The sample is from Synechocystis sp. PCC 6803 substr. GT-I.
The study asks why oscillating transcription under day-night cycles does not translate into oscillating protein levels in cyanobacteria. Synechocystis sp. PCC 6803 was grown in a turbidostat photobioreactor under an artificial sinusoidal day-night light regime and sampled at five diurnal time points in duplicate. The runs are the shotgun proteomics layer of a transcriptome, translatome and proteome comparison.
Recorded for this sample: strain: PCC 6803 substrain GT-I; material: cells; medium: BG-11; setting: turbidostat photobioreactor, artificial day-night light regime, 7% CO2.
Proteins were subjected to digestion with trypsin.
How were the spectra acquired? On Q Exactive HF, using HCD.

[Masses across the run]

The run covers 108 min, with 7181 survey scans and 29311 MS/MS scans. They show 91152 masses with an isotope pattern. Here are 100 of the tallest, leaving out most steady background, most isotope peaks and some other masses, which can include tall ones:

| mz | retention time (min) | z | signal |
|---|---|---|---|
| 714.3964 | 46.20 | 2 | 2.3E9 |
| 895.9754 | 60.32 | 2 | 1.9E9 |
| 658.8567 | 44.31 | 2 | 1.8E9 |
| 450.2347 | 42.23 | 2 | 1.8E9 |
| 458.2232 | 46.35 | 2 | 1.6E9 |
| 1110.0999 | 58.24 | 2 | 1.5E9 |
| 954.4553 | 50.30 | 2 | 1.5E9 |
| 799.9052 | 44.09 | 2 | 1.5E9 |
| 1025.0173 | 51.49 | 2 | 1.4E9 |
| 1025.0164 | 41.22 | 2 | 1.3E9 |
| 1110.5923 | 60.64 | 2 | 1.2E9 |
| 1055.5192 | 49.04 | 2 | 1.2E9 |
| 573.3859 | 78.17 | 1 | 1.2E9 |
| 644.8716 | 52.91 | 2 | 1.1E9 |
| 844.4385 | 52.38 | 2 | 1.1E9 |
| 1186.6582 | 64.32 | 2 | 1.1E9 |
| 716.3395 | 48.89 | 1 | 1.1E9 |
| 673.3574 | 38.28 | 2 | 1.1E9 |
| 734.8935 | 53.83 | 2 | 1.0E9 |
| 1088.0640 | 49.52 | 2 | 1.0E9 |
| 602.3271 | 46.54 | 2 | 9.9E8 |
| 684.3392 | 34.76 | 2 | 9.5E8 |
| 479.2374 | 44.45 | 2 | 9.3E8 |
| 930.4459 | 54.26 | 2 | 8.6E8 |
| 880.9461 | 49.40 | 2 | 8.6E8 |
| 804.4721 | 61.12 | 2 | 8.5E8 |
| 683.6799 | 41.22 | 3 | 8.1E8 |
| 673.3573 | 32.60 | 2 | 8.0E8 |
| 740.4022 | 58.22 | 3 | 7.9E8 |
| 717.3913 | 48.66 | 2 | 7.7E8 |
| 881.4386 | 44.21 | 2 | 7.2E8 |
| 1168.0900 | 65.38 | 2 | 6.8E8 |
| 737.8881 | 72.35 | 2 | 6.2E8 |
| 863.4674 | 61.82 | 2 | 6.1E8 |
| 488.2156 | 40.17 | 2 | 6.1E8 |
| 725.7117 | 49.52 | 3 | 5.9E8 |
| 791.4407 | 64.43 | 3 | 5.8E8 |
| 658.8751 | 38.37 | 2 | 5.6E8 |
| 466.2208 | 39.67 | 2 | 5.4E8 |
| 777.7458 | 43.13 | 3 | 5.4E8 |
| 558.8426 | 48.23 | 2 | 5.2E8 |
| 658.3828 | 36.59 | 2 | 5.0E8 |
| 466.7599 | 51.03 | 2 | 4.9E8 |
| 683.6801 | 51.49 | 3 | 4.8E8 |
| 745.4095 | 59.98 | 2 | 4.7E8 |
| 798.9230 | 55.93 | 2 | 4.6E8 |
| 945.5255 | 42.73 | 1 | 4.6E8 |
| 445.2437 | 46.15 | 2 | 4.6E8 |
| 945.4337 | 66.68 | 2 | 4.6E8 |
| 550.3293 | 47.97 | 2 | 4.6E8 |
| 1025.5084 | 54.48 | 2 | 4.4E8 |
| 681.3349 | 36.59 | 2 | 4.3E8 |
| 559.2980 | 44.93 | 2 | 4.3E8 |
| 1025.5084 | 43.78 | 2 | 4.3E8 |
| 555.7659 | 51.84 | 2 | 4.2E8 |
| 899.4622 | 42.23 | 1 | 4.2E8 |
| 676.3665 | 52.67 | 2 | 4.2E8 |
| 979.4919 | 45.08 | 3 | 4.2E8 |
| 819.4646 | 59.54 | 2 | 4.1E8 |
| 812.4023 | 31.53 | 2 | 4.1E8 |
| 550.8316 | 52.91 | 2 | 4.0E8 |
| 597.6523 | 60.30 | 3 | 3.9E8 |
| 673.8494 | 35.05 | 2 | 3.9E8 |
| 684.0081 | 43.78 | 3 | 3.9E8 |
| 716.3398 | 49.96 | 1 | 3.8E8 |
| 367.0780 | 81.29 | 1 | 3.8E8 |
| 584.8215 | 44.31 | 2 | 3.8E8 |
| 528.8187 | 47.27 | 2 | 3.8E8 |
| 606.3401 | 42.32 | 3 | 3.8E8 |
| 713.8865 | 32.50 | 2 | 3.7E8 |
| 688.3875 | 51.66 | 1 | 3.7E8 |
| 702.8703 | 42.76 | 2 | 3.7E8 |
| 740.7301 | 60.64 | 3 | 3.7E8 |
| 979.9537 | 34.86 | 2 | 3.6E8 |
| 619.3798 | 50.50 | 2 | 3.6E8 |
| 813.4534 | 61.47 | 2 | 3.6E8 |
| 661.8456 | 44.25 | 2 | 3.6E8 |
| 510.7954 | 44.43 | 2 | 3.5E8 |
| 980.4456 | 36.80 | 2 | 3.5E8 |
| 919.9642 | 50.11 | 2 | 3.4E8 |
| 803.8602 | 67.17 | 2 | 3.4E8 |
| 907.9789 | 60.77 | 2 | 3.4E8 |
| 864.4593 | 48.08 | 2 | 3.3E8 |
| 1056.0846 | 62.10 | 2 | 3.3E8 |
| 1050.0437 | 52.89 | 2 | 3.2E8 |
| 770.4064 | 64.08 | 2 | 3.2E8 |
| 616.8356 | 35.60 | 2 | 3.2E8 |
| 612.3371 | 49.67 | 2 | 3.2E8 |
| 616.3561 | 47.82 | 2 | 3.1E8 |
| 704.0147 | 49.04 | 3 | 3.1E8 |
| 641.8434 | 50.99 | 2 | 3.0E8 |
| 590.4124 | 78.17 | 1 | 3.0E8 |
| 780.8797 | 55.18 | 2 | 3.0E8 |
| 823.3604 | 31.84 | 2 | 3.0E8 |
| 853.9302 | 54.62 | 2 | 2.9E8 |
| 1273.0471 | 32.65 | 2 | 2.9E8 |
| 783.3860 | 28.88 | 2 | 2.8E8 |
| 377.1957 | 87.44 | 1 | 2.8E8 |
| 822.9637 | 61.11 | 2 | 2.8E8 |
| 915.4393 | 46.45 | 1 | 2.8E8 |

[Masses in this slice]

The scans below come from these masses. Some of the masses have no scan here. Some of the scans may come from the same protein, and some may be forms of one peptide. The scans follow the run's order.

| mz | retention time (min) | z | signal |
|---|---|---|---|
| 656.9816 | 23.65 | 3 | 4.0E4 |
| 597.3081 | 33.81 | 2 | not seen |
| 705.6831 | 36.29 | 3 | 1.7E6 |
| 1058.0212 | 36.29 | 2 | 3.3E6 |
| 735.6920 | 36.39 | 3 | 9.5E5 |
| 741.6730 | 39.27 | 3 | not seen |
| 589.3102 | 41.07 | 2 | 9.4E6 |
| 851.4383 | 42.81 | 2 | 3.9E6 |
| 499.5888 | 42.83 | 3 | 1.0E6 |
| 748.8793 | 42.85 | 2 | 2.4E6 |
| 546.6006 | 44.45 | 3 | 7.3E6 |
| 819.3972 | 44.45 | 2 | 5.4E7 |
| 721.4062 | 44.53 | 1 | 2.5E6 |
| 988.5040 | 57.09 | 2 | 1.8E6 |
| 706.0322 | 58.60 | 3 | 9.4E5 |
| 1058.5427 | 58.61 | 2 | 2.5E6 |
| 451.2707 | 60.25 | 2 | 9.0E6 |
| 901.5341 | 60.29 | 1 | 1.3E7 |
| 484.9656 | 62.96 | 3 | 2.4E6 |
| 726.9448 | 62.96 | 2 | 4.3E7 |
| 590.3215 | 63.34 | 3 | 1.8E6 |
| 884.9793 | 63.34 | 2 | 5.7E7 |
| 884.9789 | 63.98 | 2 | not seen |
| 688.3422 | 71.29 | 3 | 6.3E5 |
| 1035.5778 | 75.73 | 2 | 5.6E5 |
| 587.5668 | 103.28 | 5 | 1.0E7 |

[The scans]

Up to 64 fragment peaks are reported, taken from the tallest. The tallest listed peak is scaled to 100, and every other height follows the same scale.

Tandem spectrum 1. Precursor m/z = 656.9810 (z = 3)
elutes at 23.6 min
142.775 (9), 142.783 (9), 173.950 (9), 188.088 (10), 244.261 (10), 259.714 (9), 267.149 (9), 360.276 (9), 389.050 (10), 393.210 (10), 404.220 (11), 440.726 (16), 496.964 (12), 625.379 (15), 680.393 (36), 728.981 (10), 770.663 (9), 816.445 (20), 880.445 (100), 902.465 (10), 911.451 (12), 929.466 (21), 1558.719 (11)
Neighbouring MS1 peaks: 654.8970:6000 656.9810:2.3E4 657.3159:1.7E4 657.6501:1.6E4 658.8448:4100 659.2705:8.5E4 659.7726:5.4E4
Interpretation: VRLQGAC(cam)GSC(cam)PSSTM(ox)TLK
Assignment confidence: 0.60
Protein: NifU protein (ssl2667, P74558), if the peptide is right
Interpreted peaks: b7++ (393.210), y8++ (440.726), b6 (625.379), y8-CH4SO (816.445), y8 (880.445), b9-H2O (911.451), b9 (929.466)

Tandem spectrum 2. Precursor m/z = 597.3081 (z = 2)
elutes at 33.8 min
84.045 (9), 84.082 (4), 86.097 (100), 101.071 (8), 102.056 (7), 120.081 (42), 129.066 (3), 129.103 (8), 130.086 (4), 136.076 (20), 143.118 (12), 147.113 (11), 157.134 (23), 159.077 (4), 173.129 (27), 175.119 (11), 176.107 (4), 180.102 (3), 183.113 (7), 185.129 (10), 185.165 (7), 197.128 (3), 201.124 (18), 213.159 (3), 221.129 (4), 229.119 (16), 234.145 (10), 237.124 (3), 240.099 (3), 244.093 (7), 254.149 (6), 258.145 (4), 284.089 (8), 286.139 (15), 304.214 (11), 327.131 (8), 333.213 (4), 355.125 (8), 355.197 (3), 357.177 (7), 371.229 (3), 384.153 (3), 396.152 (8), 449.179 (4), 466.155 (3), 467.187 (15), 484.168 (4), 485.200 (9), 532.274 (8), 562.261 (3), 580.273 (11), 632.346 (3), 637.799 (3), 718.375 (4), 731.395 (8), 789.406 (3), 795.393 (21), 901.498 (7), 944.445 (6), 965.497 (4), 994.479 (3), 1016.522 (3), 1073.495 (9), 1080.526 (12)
Interpretation: IDGLSM(ox)EVVSK
Assignment confidence: 0.99
Protein: Polyribonucleotide nucleotidyltransferase (pnp, P72659)
Interpreted peaks: imm. E-H2O (84.045), imm. K-NH3 (84.082), imm. L/I (86.097), imm. E (102.056), y1-H2O (129.103), y1-NH3 (130.086), y1 (147.113), a2 (201.124), b2 (229.119), y2 (234.145), a3 (258.145), b3 (286.139), y3 (333.213), y7-CH4SO (731.395), y7 (795.393), y9-CH4SO (901.498), y9 (965.497), y10-CH4SO (1016.522), y10 (1080.526)

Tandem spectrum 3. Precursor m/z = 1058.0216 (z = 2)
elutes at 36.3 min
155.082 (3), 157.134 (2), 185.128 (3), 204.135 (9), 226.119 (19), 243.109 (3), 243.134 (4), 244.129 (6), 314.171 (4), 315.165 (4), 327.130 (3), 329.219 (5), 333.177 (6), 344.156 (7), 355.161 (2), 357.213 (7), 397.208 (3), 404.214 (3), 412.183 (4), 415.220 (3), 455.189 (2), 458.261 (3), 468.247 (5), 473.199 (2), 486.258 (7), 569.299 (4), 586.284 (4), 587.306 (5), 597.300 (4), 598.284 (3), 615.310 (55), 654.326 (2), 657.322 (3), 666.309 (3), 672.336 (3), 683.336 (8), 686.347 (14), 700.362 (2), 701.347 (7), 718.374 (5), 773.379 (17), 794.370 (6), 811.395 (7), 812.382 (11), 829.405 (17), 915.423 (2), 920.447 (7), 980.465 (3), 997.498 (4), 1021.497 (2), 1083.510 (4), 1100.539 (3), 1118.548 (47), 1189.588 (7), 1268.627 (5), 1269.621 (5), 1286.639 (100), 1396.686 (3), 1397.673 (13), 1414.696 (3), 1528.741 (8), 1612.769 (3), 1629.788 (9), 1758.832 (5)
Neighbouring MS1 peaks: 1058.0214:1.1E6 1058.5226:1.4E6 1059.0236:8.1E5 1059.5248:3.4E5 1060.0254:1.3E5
Interpretation: ATALETNQPAPTFSAPNAEGK
Assignment confidence: 0.99
Protein: thioredoxin-dependent peroxiredoxin (bcp, P72697)
Interpreted peaks: b2-H2O (155.082), int AL-CO (157.134), int AL (185.128), y2 (204.135), b3-H2O (226.119), int NQ (243.109), int LE (243.134), b3 (244.129), int ALE (314.171), y3-H2O (315.165), a4 (329.219), y3 (333.177), int TNQ (344.156), b4 (357.213), y4 (404.214), int PNAE (412.183), int TALE (415.220), a5 (458.261), b5-H2O (468.247), int ETNQ (473.199), b5 (486.258), b6-H2O (569.299), b6 (587.306), y6-H2O (597.300), y6-NH3 (598.284), y6 (615.310), b7-H2O (683.336), y7 (686.347), b7 (701.347), y8 (773.379), b8-H2O (811.395), b8-NH3 (812.382), b8 (829.405), y9 (920.447), b10-NH3 (980.465), b10 (997.498), y10 (1021.497), y11-H2O (1100.539), y11 (1118.548), y12 (1189.588), y13-H2O (1268.627), y13-NH3 (1269.621), y13 (1286.639), y14-H2O (1396.686), y14-NH3 (1397.673), y14 (1414.696), y15 (1528.741), y16-NH3 (1612.769), y16 (1629.788), y17 (1758.832)

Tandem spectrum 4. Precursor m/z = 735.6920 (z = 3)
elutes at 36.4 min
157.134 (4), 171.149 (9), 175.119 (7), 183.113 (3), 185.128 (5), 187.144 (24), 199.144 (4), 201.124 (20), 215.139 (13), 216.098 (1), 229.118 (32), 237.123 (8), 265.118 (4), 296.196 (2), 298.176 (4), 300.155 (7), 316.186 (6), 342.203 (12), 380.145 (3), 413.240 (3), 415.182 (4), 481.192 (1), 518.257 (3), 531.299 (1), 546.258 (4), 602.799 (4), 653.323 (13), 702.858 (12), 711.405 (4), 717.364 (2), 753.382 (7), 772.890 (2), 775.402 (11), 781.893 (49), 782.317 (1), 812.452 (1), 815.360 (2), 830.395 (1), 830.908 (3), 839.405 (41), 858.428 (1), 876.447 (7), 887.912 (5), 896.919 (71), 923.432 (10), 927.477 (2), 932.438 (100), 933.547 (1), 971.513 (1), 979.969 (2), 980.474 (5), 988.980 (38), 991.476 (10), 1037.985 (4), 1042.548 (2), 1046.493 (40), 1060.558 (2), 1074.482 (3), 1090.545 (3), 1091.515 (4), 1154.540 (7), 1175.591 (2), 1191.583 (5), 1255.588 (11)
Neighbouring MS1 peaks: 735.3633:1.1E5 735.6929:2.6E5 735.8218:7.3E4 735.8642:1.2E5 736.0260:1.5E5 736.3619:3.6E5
Interpretation: IDIADDGTVTIASSEGERAER
Assignment confidence: 0.99
Protein: Polyribonucleotide nucleotidyltransferase (pnp, P72659)
Interpreted peaks: int IA-CO (157.134), y1 (175.119), int IA (185.128), int TI-CO (187.144), a2 (201.124), int TI (215.139), b2 (229.118), int DIA (300.155), b3 (342.203), b4 (413.240), int DIAD (415.182), y4 (531.299), y10++ (546.258), y11++ (602.799), y12++ (653.323), y13++ (702.858), y6 (717.364), y14++ (753.382), y15-H2O++ (772.890), y15++ (781.893), y16-H2O++ (830.395), y16++ (839.405), y17-H2O++ (887.912), y17++ (896.919), y18-H2O++ (923.432), y18++ (932.438), y19-H2O++ (979.969), y19-NH3++ (980.474), y19++ (988.980), y20-NH3++ (1037.985), y20++ (1046.493), y10-NH3 (1074.482), y10 (1091.515)

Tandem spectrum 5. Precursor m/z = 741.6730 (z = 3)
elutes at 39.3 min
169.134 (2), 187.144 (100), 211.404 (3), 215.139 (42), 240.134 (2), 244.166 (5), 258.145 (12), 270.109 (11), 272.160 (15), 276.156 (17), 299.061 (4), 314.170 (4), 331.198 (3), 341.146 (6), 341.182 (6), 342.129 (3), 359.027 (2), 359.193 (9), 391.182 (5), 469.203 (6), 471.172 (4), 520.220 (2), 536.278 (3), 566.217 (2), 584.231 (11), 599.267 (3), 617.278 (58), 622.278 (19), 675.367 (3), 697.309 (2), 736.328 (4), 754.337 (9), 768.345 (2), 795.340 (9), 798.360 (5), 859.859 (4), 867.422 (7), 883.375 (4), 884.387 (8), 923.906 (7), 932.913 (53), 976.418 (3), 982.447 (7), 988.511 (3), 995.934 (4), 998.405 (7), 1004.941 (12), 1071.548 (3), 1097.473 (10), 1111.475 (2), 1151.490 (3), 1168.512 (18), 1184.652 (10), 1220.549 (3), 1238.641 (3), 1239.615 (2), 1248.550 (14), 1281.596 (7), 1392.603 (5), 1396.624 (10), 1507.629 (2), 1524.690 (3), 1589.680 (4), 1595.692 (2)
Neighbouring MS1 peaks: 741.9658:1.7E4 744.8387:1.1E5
Interpretation: TLGSPGDAQDLADDLHPEDEK
Assignment confidence: 0.99
Protein: Polyribonucleotide nucleotidyltransferase (pnp, P72659)
Interpreted peaks: a2 (187.144), b2 (215.139), a3 (244.166), y2-H2O (258.145), int PGD (270.109), b3 (272.160), y2 (276.156), a4 (331.198), int PGDA (341.146), b4-H2O (341.182), int PED (342.129), b4 (359.193), y3 (391.182), int PGDAQ (469.203), int PEDE (471.172), y4 (520.220), int PGDAQD (584.231), y5-H2O (599.267), y5 (617.278), y6-H2O (736.328), y6 (754.337), y14++ (798.360), y7 (867.422), y16++ (884.387), y17-H2O++ (923.906), y17++ (932.913), y8 (982.447), y19-H2O++ (995.934), y19++ (1004.941), y9 (1097.473), y10-NH3 (1151.490), y10 (1168.512), y11 (1281.596), y12 (1396.624), y13 (1524.690)

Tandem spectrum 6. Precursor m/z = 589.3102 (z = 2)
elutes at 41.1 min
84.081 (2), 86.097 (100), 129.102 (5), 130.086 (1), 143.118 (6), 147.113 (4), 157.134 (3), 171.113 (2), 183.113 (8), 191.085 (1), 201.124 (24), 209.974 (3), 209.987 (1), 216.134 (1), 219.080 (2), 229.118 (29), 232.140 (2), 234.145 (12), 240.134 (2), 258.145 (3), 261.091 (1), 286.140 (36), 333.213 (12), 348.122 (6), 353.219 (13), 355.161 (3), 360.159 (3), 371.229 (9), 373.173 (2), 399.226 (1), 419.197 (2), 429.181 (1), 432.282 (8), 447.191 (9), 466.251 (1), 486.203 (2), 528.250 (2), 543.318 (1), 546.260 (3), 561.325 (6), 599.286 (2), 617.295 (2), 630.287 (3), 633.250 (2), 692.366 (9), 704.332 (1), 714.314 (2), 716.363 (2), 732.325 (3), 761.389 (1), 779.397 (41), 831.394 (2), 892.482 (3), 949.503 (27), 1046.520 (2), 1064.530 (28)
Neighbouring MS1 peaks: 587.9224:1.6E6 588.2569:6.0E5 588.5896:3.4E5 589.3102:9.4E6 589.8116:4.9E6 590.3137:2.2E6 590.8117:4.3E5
Against scan 2, this peptide measures about 16.00 Da lighter. Shared peaks include scan 2's b2, b3, y1, y2 and y3. Shifted by that mass: that scan's y7 to 779.397, y9 to 949.503, y10 to 1064.530.
Interpretation: IDGLSMEVVSK
Assignment confidence: 0.99
Protein: Polyribonucleotide nucleotidyltransferase (pnp, P72659)
Interpreted peaks: imm. K-NH3 (84.081), imm. L/I (86.097), y1-H2O (129.102), y1-NH3 (130.086), int GL-CO (143.118), y1 (147.113), int GL (171.113), int SM-CO (191.085), a2 (201.124), y2-H2O (216.134), int SM (219.080), b2 (229.118), y2 (234.145), a3 (258.145), int ME (261.091), b3 (286.140), y3 (333.213), int SME (348.122), int MEV (360.159), a4 (371.229), int DGLS (373.173), b4 (399.226), y4 (432.282), int SMEV (447.191), y9-H2O++ (466.251), y5-H2O (543.318), y5 (561.325), b6-H2O (599.286), b6 (617.295), y6 (692.366), y7-H2O (761.389), y7 (779.397), y8 (892.482), y9 (949.503), y10-H2O (1046.520), y10 (1064.530)

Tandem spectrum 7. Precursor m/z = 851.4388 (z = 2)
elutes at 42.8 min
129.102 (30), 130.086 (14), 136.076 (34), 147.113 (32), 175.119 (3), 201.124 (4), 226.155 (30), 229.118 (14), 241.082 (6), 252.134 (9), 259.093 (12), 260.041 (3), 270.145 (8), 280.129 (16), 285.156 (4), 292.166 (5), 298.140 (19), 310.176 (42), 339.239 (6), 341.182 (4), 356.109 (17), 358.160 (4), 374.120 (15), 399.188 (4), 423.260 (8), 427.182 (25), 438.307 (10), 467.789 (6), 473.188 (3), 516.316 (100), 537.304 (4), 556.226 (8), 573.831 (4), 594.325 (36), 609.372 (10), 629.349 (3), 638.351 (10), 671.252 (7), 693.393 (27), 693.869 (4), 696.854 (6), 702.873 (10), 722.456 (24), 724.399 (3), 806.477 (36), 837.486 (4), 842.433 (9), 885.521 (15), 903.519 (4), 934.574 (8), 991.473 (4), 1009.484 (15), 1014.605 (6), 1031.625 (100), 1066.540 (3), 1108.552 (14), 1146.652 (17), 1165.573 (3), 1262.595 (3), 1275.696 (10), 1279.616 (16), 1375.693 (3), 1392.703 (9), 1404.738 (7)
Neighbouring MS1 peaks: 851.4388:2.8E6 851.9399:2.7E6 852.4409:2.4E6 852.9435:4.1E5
Interpretation: (pyro)-QSVEEDPKLVGNLYK
Assignment confidence: 0.99
Protein: Polyribonucleotide nucleotidyltransferase (pnp, P72659)
Interpreted peaks: y1-H2O (129.102), y1-NH3 (130.086), imm. Y (136.076), y1 (147.113), int VE-CO (201.124), int PK (226.155), int VE (229.118), int EE-H2O (241.082), int EE (259.093), a3 (270.145), b3-H2O (280.129), int GNL (285.156), y2-H2O (292.166), b3 (298.140), y2 (310.176), int PKL (339.239), int DPK (341.182), int EED-H2O (356.109), int VEE (358.160), int EED (374.120), a4 (399.188), y3 (423.260), b4 (427.182), int PKLV (438.307), y8++ (467.789), int VEED (473.188), y9++ (516.316), y4 (537.304), b5 (556.226), y10++ (573.831), y5 (594.325), int PKLVGN (609.372), y11-H2O++ (629.349), y11++ (638.351), b6 (671.252), y6 (693.393), y12-H2O++ (693.869), b13++ (696.854), y12++ (702.873), y7 (806.477), precursor-H2O++ (842.433), y8 (934.574), b9-H2O (991.473), b9 (1009.484), y9-NH3 (1014.605), y9 (1031.625), b10 (1108.552), y10 (1146.652), b11 (1165.573), b12-NH3 (1262.595), y11 (1275.696), b12 (1279.616), b13 (1392.703), y12 (1404.738)

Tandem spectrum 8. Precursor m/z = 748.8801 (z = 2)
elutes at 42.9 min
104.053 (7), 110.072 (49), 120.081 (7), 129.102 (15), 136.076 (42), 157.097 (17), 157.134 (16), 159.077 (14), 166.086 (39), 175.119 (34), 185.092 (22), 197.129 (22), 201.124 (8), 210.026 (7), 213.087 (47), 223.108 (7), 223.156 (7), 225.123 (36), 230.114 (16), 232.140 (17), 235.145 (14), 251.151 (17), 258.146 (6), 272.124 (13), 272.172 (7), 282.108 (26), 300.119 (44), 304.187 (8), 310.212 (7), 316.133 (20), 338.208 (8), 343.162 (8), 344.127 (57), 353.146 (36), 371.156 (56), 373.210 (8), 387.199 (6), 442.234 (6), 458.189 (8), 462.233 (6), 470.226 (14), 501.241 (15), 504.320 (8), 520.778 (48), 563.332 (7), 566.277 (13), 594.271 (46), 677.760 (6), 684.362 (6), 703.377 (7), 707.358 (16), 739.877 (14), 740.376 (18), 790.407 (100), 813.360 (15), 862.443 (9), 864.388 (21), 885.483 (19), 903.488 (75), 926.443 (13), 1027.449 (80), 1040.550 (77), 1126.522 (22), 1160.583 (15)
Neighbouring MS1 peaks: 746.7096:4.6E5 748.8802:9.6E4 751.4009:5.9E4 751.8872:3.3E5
Interpretation: (+26)-EGMIHISQLTEGR
Assignment confidence: 0.85
Protein: Polyribonucleotide nucleotidyltransferase (pnp, P72659)
Interpreted peaks: imm. M (104.053), imm. H (110.072), y1 (175.119), a2 (185.092), int IS (201.124), b2 (213.087), int IH-CO (223.156), y2 (232.140), int IH (251.151), a3 (316.133), b3 (344.127), y4 (462.233), y9++ (520.778), a5 (566.277), b5 (594.271), y6 (703.377), b6 (707.358), precursor-H2O++ (739.877), precursor-H2O++ iso1 (740.376), y7 (790.407), y8-H2O (885.483), y8 (903.488), y9 (1040.550)

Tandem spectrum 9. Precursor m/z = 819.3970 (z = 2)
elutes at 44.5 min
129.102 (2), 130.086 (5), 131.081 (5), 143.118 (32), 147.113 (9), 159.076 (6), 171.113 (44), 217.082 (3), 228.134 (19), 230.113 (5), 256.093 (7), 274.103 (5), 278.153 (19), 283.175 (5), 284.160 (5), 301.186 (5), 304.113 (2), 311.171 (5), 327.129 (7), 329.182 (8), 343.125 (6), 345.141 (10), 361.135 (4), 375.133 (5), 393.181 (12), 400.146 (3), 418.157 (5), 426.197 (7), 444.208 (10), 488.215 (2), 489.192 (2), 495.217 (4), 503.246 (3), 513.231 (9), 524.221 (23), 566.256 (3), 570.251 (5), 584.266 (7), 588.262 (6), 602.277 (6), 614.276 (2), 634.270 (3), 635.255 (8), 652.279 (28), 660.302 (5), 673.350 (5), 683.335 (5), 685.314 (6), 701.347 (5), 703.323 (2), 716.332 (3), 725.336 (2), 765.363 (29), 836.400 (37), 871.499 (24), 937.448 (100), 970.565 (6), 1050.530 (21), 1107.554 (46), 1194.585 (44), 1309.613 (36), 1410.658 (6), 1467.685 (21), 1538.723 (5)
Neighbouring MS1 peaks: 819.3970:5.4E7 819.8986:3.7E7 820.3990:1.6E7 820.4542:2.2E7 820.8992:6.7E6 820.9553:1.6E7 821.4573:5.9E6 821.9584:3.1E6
Interpretation: VAGTDSGITALQMDMK
Assignment confidence: 0.99
Protein: Polyribonucleotide nucleotidyltransferase (pnp, P72659)
Interpreted peaks: y1-H2O (129.102), y1-NH3 (130.086), int GT-CO (131.081), a2 (143.118), y1 (147.113), int GT (159.076), b2 (171.113), int TD (217.082), b3 (228.134), int AGT (230.113), int GTD-H2O (256.093), int GTD (274.103), y2 (278.153), a4 (301.186), int TDS (304.113), b4-H2O (311.171), b4 (329.182), int AGTD (345.141), int GTDS (361.135), int QMD (375.133), y3 (393.181), b5-H2O (426.197), b5 (444.208), int LQMD (488.215), b6-H2O (513.231), y4 (524.221), b7-H2O (570.251), b7 (588.262), y5-H2O (634.270), y5-NH3 (635.255), y5 (652.279), a8 (673.350), b8-H2O (683.335), b8 (701.347), y14-H2O++ (725.336), y6 (765.363), y7 (836.400), y8 (937.448), y9 (1050.530), y10 (1107.554), y11 (1194.585), y12 (1309.613), y13 (1410.658), y14 (1467.685), y15 (1538.723)

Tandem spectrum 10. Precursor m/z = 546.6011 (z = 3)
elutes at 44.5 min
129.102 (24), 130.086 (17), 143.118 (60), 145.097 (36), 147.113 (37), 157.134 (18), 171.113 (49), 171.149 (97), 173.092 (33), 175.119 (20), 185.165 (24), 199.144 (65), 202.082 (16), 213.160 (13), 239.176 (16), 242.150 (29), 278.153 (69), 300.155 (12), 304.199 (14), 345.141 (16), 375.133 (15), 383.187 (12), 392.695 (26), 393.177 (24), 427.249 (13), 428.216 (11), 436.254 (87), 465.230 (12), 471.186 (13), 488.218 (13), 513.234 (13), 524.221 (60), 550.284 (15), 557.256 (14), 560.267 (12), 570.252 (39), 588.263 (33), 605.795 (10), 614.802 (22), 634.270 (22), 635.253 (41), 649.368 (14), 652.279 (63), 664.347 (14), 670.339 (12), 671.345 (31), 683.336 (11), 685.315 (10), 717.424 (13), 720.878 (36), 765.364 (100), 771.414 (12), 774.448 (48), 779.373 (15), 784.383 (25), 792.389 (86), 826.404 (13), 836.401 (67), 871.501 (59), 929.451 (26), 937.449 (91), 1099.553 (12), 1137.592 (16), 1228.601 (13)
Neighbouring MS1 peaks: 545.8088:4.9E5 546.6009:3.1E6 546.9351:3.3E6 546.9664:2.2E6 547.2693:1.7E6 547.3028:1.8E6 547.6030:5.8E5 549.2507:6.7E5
The same neutral mass as scan 9, in a different charge state and at about the same time. Shared peaks include that scan's y1, y2, y3, y4, y5, y6, y7 and y8.
Interpretation: VAGTDSGITALQMDMK
Assignment confidence: 0.99
Protein: Polyribonucleotide nucleotidyltransferase (pnp, P72659)
Interpreted peaks: y1-H2O (129.102), y1-NH3 (130.086), a2 (143.118), int TA-CO (145.097), y1 (147.113), b2 (171.113), int TA (173.092), int LQ (242.150), y2 (278.153), int AGTD (345.141), int QMD (375.133), y6++ (383.187), y3 (393.177), int LQMD (488.218), b6-H2O (513.234), y4 (524.221), a7 (560.267), b7-H2O (570.252), b7 (588.263), y5-H2O (634.270), y5-NH3 (635.253), y5 (652.279), b8-H2O (683.336), y6 (765.364), b9-H2O (784.383), y7 (836.401), y8 (937.449)
Likely interfering peptide: VVVIEGLHPLYDER (3+, m/z 546.97): y1 (175.119), b2 (199.144), y6 (792.389), y7 (929.451), y9 (1099.553), y10 (1228.601)

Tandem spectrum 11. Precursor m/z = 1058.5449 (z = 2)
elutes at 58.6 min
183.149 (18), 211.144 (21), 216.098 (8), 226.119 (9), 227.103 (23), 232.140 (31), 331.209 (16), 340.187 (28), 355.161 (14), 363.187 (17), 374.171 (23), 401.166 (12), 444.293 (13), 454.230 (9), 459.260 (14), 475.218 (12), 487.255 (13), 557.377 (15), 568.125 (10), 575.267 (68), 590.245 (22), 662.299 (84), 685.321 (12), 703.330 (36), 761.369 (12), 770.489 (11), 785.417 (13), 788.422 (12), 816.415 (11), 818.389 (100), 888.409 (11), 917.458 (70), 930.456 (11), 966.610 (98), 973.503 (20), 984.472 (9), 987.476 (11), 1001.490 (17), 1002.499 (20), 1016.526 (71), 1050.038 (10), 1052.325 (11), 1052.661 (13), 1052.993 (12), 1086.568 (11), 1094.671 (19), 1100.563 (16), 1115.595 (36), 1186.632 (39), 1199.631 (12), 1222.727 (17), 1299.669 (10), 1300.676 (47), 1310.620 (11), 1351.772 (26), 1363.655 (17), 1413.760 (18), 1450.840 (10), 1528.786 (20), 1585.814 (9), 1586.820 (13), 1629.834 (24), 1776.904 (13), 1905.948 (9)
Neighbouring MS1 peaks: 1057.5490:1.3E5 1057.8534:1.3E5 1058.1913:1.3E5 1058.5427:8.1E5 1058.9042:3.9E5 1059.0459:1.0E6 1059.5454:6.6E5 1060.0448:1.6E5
Interpretation: LPEFTDLNAVVVGVSPDSEK
Assignment confidence: 0.99
Protein: thioredoxin-dependent peroxiredoxin (bcp, P72697)
Interpreted peaks: a2 (183.149), b2 (211.144), int PE (227.103), b3 (340.187), y3 (363.187), int PEF (374.171), a4 (459.260), int PEFT (475.218), b4 (487.255), y5 (575.267), int PEFTD (590.245), y6 (662.299), b6-H2O (685.321), b6 (703.330), y7 (761.369), a7 (788.422), b7 (816.415), y8 (818.389), y9 (917.458), b8 (930.456), a9 (973.503), b9-NH3 (984.472), b9 (1001.490), b9 iso1 (1002.499), y10 (1016.526), precursor-NH3++ (1050.038), b10 (1100.563), y11 (1115.595), y12 (1186.632), b11 (1199.631), y13 (1300.676), y14 (1413.760), y15 (1528.786), y16 (1629.834), y17 (1776.904), y18 (1905.948)

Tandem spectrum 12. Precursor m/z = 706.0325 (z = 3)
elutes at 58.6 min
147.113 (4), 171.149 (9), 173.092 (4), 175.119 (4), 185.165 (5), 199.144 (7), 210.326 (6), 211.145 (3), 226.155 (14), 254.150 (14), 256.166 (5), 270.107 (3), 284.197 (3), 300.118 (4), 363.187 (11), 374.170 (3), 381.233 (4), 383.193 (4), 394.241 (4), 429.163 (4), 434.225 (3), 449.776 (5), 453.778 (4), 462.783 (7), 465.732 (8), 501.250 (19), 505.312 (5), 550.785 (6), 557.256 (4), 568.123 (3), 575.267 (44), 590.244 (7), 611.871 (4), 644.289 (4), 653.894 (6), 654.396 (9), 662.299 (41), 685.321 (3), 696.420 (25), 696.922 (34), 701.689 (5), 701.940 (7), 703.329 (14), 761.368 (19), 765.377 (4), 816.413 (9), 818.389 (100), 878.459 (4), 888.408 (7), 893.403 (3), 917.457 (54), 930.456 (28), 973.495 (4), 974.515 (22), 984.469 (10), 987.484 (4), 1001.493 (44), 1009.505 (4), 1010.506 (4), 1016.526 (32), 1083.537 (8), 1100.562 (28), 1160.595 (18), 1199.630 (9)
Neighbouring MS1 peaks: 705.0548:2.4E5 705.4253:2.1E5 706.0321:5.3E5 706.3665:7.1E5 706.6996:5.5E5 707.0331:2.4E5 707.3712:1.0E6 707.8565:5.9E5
Same neutral mass as scan 11, in a different charge state and at about the same time. Recurring here: scan 11's b11, y3, y5, y6, y7, y8, y9 and y10.
Interpretation: LPEFTDLNAVVVGVSPDSEK
Assignment confidence: 0.99
Protein: thioredoxin-dependent peroxiredoxin (bcp, P72697)
Interpreted peaks: y1 (147.113), int VV-CO (171.149), y3-H2O++ (173.092), int VV (199.144), b2 (211.145), int VVG (256.166), int SPD (300.118), y3 (363.187), int PEF (374.170), int PDSE (429.163), y5-H2O (557.256), y5 (575.267), int PEFTD (590.244), y6-H2O (644.289), y6 (662.299), b6-H2O (685.321), b6 (703.329), y7 (761.368), b7 (816.413), y8 (818.389), y9 (917.457), b8 (930.456), a9 (973.495), b9-NH3 (984.469), b9 (1001.493), y10 (1016.526), b10-NH3 (1083.537), b10 (1100.562), b11 (1199.630)

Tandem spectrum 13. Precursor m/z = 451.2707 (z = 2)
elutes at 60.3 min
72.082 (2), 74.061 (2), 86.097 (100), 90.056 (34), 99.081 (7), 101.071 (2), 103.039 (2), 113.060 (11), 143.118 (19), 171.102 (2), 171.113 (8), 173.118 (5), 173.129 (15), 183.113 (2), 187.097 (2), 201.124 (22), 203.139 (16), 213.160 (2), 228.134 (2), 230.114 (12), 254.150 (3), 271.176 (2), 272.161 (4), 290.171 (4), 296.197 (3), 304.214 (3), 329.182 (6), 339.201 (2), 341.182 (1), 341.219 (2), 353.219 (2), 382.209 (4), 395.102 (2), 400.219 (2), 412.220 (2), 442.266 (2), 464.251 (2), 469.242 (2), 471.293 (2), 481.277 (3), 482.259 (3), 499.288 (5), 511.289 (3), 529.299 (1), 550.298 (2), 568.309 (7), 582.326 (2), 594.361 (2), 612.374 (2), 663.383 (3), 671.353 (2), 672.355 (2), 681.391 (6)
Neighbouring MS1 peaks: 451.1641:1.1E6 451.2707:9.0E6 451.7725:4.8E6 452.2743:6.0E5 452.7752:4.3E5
Interpretation: GLTQVLSLA
Assignment confidence: 0.99
Protein: Polyribonucleotide nucleotidyltransferase (pnp, P72659)
Interpreted peaks: imm. V (72.082), imm. T (74.061), imm. L/I (86.097), y1 (90.056), imm. Q (101.071), a2 (143.118), b2 (171.113), int LS-CO (173.129), int LS-H2O (183.113), int LS (201.124), y2 (203.139), int VL (213.160), int QV (228.134), int TQ (230.114), b3-H2O (254.150), b3 (272.161), y3 (290.171), int TQV (329.182), int QVL (341.219), b4-H2O (382.209), b4 (400.219), precursor-H2O++ (442.266), a5 (471.293), b5-H2O (481.277), b5-NH3 (482.259), b5 (499.288), b6-H2O (594.361), b6 (612.374), b7-H2O (681.391)

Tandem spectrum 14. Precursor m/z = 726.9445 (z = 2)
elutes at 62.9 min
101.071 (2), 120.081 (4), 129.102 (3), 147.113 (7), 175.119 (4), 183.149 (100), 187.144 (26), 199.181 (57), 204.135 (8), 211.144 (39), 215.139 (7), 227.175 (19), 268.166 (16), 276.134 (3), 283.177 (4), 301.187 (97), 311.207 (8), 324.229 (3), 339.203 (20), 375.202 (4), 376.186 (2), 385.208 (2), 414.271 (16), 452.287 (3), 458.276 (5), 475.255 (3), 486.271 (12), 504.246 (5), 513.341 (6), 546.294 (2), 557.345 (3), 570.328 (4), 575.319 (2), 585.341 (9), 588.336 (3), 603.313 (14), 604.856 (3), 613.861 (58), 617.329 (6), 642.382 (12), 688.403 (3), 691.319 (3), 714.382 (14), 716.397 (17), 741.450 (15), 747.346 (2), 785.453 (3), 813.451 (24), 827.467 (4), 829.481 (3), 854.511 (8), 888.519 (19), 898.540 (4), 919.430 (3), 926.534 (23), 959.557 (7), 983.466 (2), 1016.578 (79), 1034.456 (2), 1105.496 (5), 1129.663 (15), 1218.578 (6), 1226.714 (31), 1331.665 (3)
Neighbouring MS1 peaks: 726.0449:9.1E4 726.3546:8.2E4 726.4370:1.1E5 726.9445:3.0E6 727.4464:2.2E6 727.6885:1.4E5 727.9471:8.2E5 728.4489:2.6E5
Interpretation: IIPIGAFVEVLPGK
Assignment confidence: 0.99
Protein: Polyribonucleotide nucleotidyltransferase (pnp, P72659)
Interpreted peaks: imm. F (120.081), y1-H2O (129.102), y1 (147.113), int IP-CO (183.149), a2 (199.181), y2 (204.135), int IP (211.144), b2 (227.175), int PIG (268.166), int GAF (276.134), y3-H2O (283.177), y3 (301.187), b3 (324.229), int PIGA (339.203), int GAFV (375.202), int FVE (376.186), y4 (414.271), int FVEV (475.255), int PIGAF (486.271), y5 (513.341), int PIGAFV (585.341), y12-H2O++ (604.856), y12++ (613.861), y6 (642.382), y7 (741.450), y8 (888.519), y9 (959.557), y10 (1016.578), y11 (1129.663), y12 (1226.714)

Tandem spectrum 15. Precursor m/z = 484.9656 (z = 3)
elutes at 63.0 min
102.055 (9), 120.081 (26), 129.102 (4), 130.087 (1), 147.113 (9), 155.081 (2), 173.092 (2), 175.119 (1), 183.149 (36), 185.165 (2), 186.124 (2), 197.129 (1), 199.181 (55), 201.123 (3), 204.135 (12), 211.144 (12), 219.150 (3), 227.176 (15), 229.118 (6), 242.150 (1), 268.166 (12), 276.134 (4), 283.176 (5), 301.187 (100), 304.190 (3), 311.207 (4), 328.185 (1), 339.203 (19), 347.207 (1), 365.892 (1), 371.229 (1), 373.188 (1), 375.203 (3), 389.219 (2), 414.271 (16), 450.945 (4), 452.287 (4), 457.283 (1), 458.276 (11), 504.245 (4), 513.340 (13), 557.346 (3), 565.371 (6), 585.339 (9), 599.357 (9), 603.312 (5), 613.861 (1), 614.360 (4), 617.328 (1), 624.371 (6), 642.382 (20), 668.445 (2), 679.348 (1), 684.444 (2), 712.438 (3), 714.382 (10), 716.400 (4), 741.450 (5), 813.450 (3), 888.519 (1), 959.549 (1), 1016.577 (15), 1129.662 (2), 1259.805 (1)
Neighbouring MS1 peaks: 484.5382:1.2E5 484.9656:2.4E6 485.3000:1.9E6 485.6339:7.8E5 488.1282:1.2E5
The same neutral mass as scan 14, at another charge and at about the same time. Recurring here: scan 14's y5, y6, y7, y8, y9, y10, y11 and y12++.
Interpretation: IIPIGAFVEVLPGK
Assignment confidence: 0.99
Protein: Polyribonucleotide nucleotidyltransferase (pnp, P72659)
Interpreted peaks: imm. E (102.055), imm. F (120.081), y1-H2O (129.102), y1-NH3 (130.087), y1 (147.113), int PG (155.081), int IP-CO (183.149), y2-H2O (186.124), a2 (199.181), int VE-CO (201.123), y2 (204.135), int IP (211.144), b2 (227.176), int VE (229.118), int IGA (242.150), int PIG (268.166), int GAF (276.134), y3-H2O (283.176), y3 (301.187), int VEV (328.185), int PIGA (339.203), y7++ (371.229), int GAFV (375.203), int IGAF (389.219), y4 (414.271), y5 (513.340), b6 (565.371), int PIGAFV (585.339), y12++ (613.861), y6-H2O (624.371), y6 (642.382), a7 (684.444), b7 (712.438), y7 (741.450), y8 (888.519), y9 (959.549), y10 (1016.577), y11 (1129.662)

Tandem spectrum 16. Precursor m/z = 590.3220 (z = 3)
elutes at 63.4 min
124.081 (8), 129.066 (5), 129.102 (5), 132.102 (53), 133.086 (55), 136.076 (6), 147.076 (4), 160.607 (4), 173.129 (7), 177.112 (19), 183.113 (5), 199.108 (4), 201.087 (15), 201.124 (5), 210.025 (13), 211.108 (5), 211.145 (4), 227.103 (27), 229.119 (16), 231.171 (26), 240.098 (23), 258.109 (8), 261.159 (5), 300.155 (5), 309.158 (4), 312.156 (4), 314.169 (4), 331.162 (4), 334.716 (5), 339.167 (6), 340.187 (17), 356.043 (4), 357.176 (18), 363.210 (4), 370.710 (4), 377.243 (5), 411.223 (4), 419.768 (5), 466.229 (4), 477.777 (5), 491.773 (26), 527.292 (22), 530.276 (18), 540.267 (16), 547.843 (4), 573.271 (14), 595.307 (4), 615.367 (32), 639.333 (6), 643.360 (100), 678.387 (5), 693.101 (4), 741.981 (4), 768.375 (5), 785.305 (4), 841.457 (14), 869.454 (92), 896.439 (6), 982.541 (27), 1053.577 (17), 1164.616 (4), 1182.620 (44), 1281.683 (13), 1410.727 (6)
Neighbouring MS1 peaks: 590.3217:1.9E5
Interpretation: LREMIPEIAEVEQVL
Assignment confidence: 0.99
Protein: NifU protein (ssl2667, P74558)
Interpreted peaks: y1 (132.102), int PE-CO (199.108), int AE (201.087), int EV-CO (201.124), int EV-H2O (211.108), int IP (211.145), int PE (227.103), int EV (229.119), y2 (231.171), int EQ-H2O (240.098), int EQ (258.109), int AEV (300.155), int EIA (314.169), int VEQ-H2O (339.167), int IPE (340.187), int VEQ (357.176), b6++ (370.710), int PEIA (411.223), b8++ (491.773), b9++ (527.292), b4 (530.276), int PEIAE (540.267), a5 (615.367), int PEIAEV (639.333), b5 (643.360), a7 (841.457), b7 (869.454), b8 (982.541), b9 (1053.577), b10-H2O (1164.616), b10 (1182.620), b11 (1281.683), b12 (1410.727)

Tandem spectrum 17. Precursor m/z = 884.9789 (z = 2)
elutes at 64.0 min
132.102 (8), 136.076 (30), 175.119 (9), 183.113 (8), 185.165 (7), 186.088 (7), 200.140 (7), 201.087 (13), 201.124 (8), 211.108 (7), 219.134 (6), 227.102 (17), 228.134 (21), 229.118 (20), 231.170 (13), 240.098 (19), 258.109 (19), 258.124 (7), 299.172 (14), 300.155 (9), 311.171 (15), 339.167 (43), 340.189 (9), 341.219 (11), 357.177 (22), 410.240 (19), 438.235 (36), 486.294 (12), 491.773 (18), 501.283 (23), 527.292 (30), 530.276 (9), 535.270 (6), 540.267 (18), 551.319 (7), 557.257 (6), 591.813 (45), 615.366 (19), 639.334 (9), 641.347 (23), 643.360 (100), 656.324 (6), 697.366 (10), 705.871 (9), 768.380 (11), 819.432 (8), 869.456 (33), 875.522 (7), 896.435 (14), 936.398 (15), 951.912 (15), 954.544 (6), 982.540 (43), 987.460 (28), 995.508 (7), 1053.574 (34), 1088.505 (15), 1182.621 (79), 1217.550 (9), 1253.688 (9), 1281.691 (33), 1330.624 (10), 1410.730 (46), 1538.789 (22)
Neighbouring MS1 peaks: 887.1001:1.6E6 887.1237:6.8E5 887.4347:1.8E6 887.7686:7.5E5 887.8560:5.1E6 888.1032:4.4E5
Same neutral mass as scan 16, at another charge. The peaks in common include that scan's b8++, b9, b9++, b10, b11, b12, y1 and y2.
Interpretation: LREMIPEIAEVEQVL
Assignment confidence: 0.99
Protein: NifU protein (ssl2667, P74558)
Interpreted peaks: y1 (132.102), int QV-CO (200.140), int AE (201.087), int EV-CO (201.124), int EV-H2O (211.108), int PE (227.102), int QV (228.134), int EV (229.118), y2 (231.170), int EQ-H2O (240.098), int EQ (258.109), int AEV (300.155), int VEQ-H2O (339.167), int IPE (340.189), y3-H2O (341.219), int VEQ (357.177), b8++ (491.773), b9++ (527.292), b4 (530.276), int PEIAE (540.267), b10++ (591.813), a5 (615.366), int PEIAEV (639.334), b11++ (641.347), b5 (643.360), b12++ (705.871), b14++ (819.432), b7 (869.456), a8 (954.544), b8 (982.540), b9 (1053.574), b10 (1182.621), a11 (1253.688), b11 (1281.691), b12 (1410.730), b13 (1538.789)

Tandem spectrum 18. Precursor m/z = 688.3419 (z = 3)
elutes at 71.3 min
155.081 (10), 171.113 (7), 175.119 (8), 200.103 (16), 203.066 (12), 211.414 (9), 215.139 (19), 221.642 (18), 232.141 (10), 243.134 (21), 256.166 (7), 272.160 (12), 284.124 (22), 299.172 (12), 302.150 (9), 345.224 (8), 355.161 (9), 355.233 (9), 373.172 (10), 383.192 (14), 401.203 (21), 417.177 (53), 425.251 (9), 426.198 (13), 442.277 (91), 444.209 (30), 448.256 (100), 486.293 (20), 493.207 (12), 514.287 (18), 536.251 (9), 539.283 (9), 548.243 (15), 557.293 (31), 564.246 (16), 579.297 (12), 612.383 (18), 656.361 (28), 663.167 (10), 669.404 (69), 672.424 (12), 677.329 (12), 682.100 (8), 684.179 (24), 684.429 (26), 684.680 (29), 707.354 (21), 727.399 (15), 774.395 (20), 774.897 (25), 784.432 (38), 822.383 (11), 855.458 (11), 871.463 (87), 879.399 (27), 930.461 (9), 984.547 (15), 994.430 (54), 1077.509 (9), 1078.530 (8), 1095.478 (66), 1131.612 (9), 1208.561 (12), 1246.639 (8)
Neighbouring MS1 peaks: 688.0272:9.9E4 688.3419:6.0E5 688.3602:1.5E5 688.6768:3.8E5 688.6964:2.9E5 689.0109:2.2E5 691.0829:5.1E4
Interpretation: no peptide assigned
Seems to contain ions of: LETGIPGFDFLSDGGLPLGR (3+, m/z 687.69): y1 (175.119), y2 (232.141), b2 (243.134), y3 (345.224), b4 (401.203), y4 (442.277), b5 (514.287), y6 (612.383), y7 (669.404), y8 (784.432), y9 (871.463), b9 (930.461), y10 (984.547), y11 (1131.612), y12 (1246.639)

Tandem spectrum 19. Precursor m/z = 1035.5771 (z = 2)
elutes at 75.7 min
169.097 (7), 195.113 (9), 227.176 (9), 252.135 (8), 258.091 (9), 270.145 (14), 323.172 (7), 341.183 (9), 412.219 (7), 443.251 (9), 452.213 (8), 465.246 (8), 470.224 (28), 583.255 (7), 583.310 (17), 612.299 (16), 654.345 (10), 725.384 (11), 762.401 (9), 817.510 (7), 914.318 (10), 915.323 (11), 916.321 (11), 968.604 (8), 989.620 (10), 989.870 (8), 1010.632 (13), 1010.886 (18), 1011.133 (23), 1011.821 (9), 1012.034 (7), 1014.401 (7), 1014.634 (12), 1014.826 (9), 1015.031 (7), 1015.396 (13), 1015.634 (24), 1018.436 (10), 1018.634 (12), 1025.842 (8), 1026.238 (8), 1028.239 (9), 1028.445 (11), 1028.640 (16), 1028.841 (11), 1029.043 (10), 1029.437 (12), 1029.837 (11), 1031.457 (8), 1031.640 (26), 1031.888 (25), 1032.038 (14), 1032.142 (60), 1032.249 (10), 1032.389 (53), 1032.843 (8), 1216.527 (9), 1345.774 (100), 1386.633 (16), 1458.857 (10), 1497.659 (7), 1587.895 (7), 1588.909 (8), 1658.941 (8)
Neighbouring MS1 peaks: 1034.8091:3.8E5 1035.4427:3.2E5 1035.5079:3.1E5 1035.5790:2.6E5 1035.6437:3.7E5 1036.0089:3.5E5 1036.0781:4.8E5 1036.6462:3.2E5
Interpretation: AAPATAEIPIIFLSALTDQK
Assignment confidence: 0.90
Protein: Regulatory components of sensory transduction system (slr1305, P72843)
Interpreted peaks: b5 (412.219), b6-H2O (465.246), b7 (612.299), b8 (725.384), y7 (762.401), y12 (1345.774), y13 (1458.857), y14 (1587.895), y14 iso1 (1588.909), y15 (1658.941)

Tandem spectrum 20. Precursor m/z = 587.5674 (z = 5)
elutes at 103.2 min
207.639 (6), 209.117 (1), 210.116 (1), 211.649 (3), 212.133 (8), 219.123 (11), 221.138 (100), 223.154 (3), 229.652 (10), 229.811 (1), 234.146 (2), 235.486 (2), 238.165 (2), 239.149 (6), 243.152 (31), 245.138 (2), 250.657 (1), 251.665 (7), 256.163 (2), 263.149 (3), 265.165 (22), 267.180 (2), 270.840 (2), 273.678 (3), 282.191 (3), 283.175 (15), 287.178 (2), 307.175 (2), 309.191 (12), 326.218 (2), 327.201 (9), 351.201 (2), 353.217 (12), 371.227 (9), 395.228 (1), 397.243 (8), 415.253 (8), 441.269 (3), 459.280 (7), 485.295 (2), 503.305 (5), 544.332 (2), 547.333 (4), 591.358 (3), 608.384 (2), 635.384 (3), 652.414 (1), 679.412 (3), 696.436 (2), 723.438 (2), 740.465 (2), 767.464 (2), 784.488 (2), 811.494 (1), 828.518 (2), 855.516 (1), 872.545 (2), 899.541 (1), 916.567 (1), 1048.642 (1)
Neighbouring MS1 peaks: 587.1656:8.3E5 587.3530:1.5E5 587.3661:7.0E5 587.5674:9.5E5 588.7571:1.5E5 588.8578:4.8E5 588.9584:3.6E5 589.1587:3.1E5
Interpretation: unknown

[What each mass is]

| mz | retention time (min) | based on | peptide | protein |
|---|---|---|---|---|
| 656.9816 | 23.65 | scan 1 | VRLQGAC(cam)GSC(cam)PSSTM(ox)TLK (uncertain) | NifU protein (P74558), if the peptide is right |
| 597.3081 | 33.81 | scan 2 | IDGLSM(ox)EVVSK | pnp |
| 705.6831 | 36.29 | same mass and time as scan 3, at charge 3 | ATALETNQPAPTFSAPNAEGK | bcp |
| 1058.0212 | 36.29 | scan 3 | ATALETNQPAPTFSAPNAEGK | bcp |
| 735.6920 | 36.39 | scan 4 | IDIADDGTVTIASSEGERAER | pnp |
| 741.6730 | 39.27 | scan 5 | TLGSPGDAQDLADDLHPEDEK | pnp |
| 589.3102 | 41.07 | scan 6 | IDGLSMEVVSK | pnp |
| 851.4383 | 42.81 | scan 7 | (pyro)-QSVEEDPKLVGNLYK | pnp |
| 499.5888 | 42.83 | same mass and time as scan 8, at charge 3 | (+26)-EGMIHISQLTEGR | pnp |
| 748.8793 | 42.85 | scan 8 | (+26)-EGMIHISQLTEGR | pnp |
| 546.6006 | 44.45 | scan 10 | VAGTDSGITALQMDMK | pnp |
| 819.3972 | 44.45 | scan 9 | VAGTDSGITALQMDMK | pnp |
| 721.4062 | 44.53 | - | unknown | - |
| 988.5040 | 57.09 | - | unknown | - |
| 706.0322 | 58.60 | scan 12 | LPEFTDLNAVVVGVSPDSEK | bcp |
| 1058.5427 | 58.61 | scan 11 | LPEFTDLNAVVVGVSPDSEK | bcp |
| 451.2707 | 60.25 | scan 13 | GLTQVLSLA | pnp |
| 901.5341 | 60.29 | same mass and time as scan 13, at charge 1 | GLTQVLSLA | pnp |
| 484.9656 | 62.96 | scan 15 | IIPIGAFVEVLPGK | pnp |
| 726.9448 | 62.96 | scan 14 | IIPIGAFVEVLPGK | pnp |
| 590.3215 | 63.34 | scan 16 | LREMIPEIAEVEQVL | NifU protein (P74558) |
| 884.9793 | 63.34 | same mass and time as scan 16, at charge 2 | LREMIPEIAEVEQVL | NifU protein (P74558) |
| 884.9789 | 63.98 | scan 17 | LREMIPEIAEVEQVL | NifU protein (P74558) |
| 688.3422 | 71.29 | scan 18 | unknown | - |
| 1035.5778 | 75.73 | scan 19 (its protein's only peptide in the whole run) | AAPATAEIPIIFLSALTDQK | Regulatory components of sensory transduction system (P72843) (rests on one peptide) |
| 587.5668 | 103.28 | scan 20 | unknown | - |

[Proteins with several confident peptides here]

- Scans 2, 4, 5, 6, 7, 8, 9, 10, 13, 14 and 15: 8 peptides of Polyribonucleotide nucleotidyltransferase (pnp, P72659). These scans cover residues 293-307, 356-385, 506-532, 598-618 and 643-669 of its 718 residues.
- Scans 3, 11 and 12: 2 peptides of thioredoxin-dependent peroxiredoxin (bcp, P72697). These scans cover residues 2-22 and 58-77 of its 160 residues.